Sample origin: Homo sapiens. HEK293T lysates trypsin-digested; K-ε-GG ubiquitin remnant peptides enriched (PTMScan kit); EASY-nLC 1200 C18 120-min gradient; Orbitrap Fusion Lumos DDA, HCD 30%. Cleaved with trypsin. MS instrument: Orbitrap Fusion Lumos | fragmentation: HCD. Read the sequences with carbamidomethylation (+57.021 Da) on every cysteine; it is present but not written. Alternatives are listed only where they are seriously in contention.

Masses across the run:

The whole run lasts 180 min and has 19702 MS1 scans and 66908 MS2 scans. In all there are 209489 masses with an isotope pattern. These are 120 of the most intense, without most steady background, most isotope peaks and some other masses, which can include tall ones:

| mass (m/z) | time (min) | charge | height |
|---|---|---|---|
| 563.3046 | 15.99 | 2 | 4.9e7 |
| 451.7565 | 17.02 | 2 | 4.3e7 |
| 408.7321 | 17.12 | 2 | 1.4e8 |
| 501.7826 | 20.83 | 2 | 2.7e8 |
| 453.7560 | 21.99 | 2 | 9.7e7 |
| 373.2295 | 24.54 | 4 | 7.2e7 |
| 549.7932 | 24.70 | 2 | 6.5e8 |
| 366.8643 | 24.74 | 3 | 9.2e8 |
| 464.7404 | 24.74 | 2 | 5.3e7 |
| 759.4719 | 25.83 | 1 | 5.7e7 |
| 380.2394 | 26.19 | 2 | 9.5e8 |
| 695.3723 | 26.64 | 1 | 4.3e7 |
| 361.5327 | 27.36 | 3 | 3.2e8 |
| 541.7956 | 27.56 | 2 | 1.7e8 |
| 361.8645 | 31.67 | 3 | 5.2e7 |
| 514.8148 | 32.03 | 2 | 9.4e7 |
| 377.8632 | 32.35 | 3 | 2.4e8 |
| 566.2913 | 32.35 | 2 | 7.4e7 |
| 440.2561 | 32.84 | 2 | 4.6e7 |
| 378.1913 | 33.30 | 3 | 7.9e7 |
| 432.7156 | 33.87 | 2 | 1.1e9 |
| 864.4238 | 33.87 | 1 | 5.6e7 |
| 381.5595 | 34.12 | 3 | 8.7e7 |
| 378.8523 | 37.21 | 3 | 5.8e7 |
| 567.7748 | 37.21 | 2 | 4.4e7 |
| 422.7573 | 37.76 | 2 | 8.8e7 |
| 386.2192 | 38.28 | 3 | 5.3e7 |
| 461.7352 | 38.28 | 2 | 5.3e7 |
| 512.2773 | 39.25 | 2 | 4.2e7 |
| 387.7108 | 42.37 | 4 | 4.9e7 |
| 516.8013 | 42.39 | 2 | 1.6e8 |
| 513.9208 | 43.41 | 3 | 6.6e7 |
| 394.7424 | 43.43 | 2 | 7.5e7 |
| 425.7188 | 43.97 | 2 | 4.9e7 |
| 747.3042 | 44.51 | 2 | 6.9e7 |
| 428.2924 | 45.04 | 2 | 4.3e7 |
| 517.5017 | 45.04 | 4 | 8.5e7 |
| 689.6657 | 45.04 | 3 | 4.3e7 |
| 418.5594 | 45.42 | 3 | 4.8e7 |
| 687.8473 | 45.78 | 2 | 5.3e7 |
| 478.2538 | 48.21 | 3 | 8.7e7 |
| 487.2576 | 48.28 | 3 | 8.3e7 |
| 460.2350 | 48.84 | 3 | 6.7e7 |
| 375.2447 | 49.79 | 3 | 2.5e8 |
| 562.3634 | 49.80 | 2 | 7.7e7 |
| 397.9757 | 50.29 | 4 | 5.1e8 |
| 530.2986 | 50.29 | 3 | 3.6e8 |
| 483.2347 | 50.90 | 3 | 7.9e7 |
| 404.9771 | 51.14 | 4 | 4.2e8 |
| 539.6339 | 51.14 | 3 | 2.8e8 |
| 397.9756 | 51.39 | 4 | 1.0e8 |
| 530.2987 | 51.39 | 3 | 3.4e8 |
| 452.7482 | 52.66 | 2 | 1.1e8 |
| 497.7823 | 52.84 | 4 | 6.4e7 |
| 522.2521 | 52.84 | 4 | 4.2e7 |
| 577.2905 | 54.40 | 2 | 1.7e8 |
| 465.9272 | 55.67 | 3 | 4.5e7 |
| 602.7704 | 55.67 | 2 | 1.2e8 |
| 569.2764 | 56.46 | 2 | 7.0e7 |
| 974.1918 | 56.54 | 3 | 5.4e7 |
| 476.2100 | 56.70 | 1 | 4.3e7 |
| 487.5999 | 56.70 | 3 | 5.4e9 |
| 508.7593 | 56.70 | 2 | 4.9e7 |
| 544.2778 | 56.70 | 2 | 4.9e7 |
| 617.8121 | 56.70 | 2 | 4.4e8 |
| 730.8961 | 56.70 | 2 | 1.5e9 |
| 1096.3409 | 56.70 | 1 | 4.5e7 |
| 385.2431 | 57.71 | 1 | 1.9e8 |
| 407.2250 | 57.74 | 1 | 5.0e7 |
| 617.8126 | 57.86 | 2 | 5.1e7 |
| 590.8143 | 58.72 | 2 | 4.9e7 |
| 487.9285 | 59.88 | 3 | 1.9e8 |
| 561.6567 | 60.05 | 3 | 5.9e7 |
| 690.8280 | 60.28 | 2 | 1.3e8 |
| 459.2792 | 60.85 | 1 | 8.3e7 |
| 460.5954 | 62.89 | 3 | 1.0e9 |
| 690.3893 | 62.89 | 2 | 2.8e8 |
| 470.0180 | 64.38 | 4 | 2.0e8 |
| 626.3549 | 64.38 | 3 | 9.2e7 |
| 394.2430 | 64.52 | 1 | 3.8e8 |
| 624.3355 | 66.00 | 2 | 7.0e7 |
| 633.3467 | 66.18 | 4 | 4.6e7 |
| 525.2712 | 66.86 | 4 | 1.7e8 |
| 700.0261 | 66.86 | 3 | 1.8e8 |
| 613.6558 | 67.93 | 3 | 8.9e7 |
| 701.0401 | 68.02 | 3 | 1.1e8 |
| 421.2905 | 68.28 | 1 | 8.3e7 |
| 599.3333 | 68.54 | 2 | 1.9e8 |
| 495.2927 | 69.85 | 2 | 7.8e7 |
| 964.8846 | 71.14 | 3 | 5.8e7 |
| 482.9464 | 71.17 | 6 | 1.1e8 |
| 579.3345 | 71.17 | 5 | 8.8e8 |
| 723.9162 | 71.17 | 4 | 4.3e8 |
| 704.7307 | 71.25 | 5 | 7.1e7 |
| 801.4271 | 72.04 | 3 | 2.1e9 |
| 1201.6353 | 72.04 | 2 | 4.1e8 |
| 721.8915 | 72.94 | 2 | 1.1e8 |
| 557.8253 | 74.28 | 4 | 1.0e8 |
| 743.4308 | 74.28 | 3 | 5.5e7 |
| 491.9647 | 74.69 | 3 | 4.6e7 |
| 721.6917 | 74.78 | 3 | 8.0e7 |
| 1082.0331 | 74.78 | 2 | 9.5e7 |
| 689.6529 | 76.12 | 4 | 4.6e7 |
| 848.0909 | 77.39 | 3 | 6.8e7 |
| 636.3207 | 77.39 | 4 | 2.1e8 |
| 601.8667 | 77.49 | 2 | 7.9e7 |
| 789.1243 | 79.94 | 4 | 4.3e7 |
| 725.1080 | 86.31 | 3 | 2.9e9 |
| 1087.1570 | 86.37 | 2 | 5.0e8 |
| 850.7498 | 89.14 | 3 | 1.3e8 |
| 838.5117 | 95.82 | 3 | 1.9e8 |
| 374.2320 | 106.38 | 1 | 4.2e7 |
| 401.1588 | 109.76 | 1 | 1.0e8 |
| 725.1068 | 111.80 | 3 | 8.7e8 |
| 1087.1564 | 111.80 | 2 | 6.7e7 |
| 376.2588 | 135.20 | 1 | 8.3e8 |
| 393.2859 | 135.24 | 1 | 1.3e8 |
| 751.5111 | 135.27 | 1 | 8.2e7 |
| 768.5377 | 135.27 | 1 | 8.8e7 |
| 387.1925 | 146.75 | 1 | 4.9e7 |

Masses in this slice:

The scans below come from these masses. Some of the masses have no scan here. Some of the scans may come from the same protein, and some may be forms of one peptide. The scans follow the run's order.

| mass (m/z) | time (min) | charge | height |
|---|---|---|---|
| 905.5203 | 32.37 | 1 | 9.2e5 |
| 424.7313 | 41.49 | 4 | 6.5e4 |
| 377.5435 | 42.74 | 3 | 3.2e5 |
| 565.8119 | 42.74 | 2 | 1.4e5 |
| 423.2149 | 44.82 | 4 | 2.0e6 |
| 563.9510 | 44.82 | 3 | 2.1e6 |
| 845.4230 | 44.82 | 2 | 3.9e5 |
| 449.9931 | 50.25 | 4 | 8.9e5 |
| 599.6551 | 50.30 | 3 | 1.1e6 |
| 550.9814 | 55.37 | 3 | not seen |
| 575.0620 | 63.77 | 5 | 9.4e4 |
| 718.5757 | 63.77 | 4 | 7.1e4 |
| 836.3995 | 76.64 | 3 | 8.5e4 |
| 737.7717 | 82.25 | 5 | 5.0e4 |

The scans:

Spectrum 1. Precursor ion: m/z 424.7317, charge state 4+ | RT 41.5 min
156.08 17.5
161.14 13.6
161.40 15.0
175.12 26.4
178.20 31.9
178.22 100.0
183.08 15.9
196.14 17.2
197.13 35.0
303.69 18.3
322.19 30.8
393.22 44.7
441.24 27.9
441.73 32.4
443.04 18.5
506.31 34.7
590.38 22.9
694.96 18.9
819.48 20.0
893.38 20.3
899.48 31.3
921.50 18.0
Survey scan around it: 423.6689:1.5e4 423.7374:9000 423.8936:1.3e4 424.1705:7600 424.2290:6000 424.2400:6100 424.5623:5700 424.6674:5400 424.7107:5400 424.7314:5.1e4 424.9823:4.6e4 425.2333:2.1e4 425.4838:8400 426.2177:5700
Ions assigned: 175.12: y1 +R | 322.19: y2 +F | 393.22: y3 +A | 506.31: y4 +L | 899.48: y7 +QQH | 441.73: y7-NH3^2
Peptide candidates:
1. QLANQK[+114.0429]QQHLAFR: strong

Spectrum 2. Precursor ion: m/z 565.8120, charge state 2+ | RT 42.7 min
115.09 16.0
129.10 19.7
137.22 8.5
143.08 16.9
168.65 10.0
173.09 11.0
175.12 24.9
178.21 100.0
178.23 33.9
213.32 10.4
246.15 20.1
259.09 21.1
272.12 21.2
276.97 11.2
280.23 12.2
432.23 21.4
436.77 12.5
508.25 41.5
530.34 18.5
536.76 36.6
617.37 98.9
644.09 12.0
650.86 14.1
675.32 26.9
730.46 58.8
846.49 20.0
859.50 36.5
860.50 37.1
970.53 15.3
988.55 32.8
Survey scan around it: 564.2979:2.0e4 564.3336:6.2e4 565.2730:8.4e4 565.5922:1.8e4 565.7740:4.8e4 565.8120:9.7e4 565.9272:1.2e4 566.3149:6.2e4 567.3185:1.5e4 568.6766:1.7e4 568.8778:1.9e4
Ions assigned: 175.12: y1 +R | 530.34: y3 +K[+114.0429]L | 617.37: y4 +S | 730.46: y5 +L | 859.50: y6 +E | 988.55: y7 +E | 143.08: b2 +AA | 272.12: b3 +E | 970.53: y7-H2O | 115.09: a2 | 259.09: int. EE | 860.50: y6 iso1
Peptide candidates:
1. AAEELSK[+114.0429]LR: very strong

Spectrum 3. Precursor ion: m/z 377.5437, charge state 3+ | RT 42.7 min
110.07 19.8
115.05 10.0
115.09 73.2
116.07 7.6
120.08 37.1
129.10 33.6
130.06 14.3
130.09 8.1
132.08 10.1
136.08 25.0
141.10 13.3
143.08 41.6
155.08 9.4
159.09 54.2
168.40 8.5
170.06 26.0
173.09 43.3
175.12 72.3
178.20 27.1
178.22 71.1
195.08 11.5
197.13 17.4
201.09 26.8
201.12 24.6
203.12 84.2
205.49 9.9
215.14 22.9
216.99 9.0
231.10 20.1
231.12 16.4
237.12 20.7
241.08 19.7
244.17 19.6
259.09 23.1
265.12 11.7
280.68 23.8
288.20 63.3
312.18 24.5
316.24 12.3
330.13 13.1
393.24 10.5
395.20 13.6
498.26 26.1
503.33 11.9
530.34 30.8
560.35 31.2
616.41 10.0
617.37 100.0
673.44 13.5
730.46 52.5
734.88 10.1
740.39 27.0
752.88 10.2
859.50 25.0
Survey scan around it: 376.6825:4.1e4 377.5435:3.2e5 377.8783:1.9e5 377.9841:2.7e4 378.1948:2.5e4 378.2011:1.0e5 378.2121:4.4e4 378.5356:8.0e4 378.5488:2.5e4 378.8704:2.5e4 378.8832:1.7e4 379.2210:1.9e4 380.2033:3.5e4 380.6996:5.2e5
The same neutral mass as scan 2, at another charge and at about the same time. Shared peaks include that scan's b2, y1, y3, y4, y5 and y6.
Ions assigned: 175.12: y1 +R | 288.20: y2 +L | 530.34: y3 +K[+114.0429] | 617.37: y4 +S | 730.46: y5 +L | 859.50: y6 +E | 143.08: b2 +AA | 115.09: a2 | 330.13: int. AEE
Peptide candidates:
1. AAEELSK[+114.0429]LR: very strong

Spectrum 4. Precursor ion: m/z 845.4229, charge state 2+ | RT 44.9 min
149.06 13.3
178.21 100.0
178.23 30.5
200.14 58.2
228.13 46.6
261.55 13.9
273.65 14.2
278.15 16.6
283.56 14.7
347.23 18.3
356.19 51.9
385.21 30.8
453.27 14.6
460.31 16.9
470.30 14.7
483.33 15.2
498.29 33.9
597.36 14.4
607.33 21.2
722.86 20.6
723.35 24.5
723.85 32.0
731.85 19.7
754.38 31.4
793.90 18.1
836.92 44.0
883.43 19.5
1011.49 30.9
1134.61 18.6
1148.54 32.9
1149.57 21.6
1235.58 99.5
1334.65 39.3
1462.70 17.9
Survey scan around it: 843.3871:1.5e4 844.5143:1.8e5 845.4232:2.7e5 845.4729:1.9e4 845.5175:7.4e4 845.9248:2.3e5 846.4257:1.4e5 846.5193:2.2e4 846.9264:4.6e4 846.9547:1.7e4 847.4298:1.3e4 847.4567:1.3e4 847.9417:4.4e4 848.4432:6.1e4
Ions assigned: 278.15: y2 +MK | 607.33: y4 +SK[+114.0429] | 754.38: y5 +F | 883.43: y6 +E | 1011.49: y7 +Q | 1148.54: y8 +H | 1235.58: y9 +S | 1334.65: y10 +V | 1462.70: y11 +Q | 731.85: y11^2 | 228.13: b2 +NI | 356.19: b3 +Q | 722.86: y11-H2O^2 | 723.35: y11-NH3^2 | 200.14: a2 | 836.92: precursor-NH3^2 | 723.85: y11-NH3^2 iso1
Peptide candidates:
1. NIQVSHQEFSK[+114.0429]MK: very strong

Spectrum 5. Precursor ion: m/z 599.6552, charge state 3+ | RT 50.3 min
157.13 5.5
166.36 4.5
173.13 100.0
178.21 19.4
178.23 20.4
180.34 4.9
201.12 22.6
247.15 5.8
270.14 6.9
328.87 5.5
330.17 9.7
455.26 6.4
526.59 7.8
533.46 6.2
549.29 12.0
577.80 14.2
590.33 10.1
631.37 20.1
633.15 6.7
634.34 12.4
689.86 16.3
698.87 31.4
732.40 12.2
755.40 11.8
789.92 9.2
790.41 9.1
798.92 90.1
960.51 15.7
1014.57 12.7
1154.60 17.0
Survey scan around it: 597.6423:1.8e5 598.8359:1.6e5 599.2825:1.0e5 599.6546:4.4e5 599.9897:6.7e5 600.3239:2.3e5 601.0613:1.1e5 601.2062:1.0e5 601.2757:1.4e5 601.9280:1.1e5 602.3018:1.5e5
Ions assigned: 732.40: y5 | 960.51: y7 +EV | 549.29: y8^2 +H | 1154.60: y9 +G | 577.80: y9^2 | 634.34: y10^2 +I | 698.87: y11^2 +E | 755.40: y12^2 +I | 798.92: y13^2 +S | 201.12: b2 +SL | 689.86: y11-H2O^2 | 789.92: y13-H2O^2 | 790.41: y13-NH3^2 | 270.14: b3-H2O | 173.13: a2 | 330.17: int. SIE
Peptide candidates:
1. SLSIEIGHEVK[+114.0429]TQNK: weak
2. SLSIEIGHEVKTQNK[+114.0429]: weak
These differ only in where the modification sits.

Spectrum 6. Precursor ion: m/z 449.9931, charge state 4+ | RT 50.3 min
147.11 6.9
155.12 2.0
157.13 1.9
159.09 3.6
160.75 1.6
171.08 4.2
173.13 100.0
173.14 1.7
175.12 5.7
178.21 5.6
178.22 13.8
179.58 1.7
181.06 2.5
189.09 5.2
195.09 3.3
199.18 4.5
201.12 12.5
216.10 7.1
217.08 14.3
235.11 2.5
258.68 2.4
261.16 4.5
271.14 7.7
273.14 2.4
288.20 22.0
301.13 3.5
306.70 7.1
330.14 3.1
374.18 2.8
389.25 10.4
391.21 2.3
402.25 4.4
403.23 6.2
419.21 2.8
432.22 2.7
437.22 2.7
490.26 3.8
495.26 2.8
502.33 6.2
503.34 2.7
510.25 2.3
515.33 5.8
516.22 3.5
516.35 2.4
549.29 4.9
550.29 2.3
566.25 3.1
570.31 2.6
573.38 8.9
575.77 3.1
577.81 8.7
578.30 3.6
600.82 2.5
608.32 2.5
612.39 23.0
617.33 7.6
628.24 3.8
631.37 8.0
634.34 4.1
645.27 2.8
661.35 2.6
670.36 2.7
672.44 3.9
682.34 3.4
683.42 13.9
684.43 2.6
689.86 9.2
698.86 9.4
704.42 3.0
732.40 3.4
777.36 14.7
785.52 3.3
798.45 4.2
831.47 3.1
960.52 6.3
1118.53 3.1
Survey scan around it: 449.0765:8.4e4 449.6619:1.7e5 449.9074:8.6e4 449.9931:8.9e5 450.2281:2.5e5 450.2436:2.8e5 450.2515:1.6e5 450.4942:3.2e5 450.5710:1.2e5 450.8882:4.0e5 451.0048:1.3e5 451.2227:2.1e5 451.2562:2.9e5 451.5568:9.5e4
Ions assigned: 147.11: y1 +K | 261.16: y2 +N | 490.26: y4 +TQ | 732.40: y5 +K[+114.0429] | 831.47: y6 +V | 549.29: y8^2 +HE | 634.34: y10^2 +IG | 698.86: y11^2 +E | 201.12: b2 +SL | 689.86: y11-H2O^2 | 173.13: a2 | 437.22: int. EIGH
Peptide candidates:
1. SLSIEIGHEVK[+114.0429]TQNK: very strong

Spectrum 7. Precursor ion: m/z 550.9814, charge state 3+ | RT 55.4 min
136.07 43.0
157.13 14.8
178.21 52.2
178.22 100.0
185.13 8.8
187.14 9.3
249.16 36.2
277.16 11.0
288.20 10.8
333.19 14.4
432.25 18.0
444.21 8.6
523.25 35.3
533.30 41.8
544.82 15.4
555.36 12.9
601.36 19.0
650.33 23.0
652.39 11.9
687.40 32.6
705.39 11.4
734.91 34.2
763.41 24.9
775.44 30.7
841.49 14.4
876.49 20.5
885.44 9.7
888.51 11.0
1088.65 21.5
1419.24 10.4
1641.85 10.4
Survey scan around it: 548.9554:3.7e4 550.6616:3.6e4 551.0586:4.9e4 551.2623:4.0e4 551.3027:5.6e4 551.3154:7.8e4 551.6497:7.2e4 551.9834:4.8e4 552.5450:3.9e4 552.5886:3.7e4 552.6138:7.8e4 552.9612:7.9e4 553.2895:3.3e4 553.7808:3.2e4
Ions assigned: 333.19: y3 +ASR | 432.25: y4 +V | 533.30: y5 +T | 775.44: y6 +K[+114.0429] | 705.39: y12^2 | 650.33: b6 | 763.41: b7 +L | 876.49: b8 +I
Peptide candidates:
1. LQHAAELIK[+114.0429]TVASR: very strong

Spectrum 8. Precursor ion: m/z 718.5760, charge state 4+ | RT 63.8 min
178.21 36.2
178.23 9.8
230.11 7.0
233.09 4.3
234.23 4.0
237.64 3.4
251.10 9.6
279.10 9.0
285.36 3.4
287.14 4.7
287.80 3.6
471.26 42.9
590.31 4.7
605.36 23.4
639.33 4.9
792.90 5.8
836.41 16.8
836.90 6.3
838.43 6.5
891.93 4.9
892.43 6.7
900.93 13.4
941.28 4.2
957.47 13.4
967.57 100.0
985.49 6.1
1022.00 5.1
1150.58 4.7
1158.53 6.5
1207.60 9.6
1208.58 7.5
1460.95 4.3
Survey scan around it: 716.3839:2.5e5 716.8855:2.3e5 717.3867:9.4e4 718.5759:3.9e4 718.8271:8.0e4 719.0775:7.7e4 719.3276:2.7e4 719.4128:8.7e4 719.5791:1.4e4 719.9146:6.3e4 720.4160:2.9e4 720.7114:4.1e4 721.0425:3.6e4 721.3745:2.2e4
Ions assigned: 838.43: y7 | 985.49: y8 +F | 590.31: y10^2 +GH | 792.90: y12^2 +YK[+114.0429] | 836.41: y13^2 +S | 900.93: y14^2 +E | 957.47: y15^2 +L | 1022.00: y16^2 +E | 1158.53: y19^2 +SGE | 279.10: b2 +YD | 891.93: y14-H2O^2 | 892.43: y14-NH3^2 | 251.10: a2
Peptide candidates:
1. YDYNSGEELESYK[+114.0429]GHFGPIHCVR: strong

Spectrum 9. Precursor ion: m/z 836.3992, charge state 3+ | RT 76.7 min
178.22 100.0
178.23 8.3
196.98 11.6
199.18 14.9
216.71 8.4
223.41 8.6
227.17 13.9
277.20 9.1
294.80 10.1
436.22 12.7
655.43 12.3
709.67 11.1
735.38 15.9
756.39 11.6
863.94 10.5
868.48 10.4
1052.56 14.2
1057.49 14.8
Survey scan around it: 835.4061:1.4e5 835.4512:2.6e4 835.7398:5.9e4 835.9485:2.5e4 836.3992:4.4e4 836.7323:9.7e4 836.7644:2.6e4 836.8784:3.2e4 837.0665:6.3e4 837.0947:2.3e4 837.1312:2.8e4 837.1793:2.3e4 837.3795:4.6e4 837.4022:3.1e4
Ions assigned: 436.22: y4 | 735.38: y6 +GK[+114.0429] | 1052.56: y9 +GFL | 227.17: b2 +LL | 199.18: a2
Peptide candidates:
1. LLAEM[+15.9949]DSQFDSTTGFLGK[+114.0429]TMGK: weak

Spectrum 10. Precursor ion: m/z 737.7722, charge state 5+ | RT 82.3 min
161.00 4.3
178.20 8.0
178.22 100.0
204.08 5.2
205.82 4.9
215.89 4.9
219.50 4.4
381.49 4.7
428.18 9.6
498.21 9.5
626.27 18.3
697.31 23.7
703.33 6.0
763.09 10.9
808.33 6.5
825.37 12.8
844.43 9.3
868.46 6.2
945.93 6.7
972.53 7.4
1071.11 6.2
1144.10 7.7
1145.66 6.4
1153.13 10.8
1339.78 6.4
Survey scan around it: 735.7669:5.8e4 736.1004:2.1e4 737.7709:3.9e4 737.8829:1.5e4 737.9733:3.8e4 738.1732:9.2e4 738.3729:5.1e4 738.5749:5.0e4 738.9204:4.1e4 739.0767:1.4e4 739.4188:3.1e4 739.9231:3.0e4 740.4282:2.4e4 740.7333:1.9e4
Ions assigned: 498.21: y3 +YCR | 626.27: y4 +Q | 697.31: y5 +A | 825.37: y6 +Q | 844.43: b8 | 972.53: b9 +K | 1071.11: b18^2 | 808.33: y6-NH3 | 1144.10: b19-NH3^2 | 428.18: int. PSGGE
Peptide candidates:
1. KTSEVDLAKPLVK[+114.0429]FIQQTYPSGGEEQAQYCR: very weak
2. KTSEVDLAK[+114.0429]PLVKFIQQTYPSGGEEQAQYCR: very weak
These differ only in where the modification sits.

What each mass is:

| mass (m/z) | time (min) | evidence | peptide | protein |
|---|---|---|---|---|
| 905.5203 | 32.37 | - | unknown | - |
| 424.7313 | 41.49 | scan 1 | QLANQK[+114.0429]QQHLAFR | TSR1 |
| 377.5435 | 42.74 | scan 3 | AAEELSK[+114.0429]LR | PDCD6IP |
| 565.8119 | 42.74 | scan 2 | AAEELSK[+114.0429]LR | PDCD6IP |
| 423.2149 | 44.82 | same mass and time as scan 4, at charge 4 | NIQVSHQEFSK[+114.0429]MK | PDCD6IP |
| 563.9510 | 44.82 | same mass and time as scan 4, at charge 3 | NIQVSHQEFSK[+114.0429]MK | PDCD6IP |
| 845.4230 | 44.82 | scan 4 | NIQVSHQEFSK[+114.0429]MK | PDCD6IP |
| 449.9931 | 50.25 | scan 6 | SLSIEIGHEVK[+114.0429]TQNK | BET1 |
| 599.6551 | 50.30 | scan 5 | SLSIEIGHEVK[+114.0429]TQNK (site uncertain) | BET1 |
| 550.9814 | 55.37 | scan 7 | LQHAAELIK[+114.0429]TVASR | PDCD6IP |
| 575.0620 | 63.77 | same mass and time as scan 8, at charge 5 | YDYNSGEELESYK[+114.0429]GHFGPIHCVR | STRAP |
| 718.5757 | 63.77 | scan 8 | YDYNSGEELESYK[+114.0429]GHFGPIHCVR | STRAP |
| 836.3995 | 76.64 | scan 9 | LLAEM[+15.9949]DSQFDSTTGFLGK[+114.0429]TMGK (uncertain) | BET1, if the peptide is right |
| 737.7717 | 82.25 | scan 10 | KTSEVDLAKPLVK[+114.0429]FIQQTYPSGGEEQAQYCR (only a guess) | PDCD6IP, if the peptide is right |

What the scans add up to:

- Scans 2, 3, 4 and 7: 3 peptides of Programmed cell death 6-interacting protein (PDCD6IP, Q8WUM4). These scans cover residues 42-50, 277-290 and 628-640 of its 868 residues. Scan 10 may belong here too.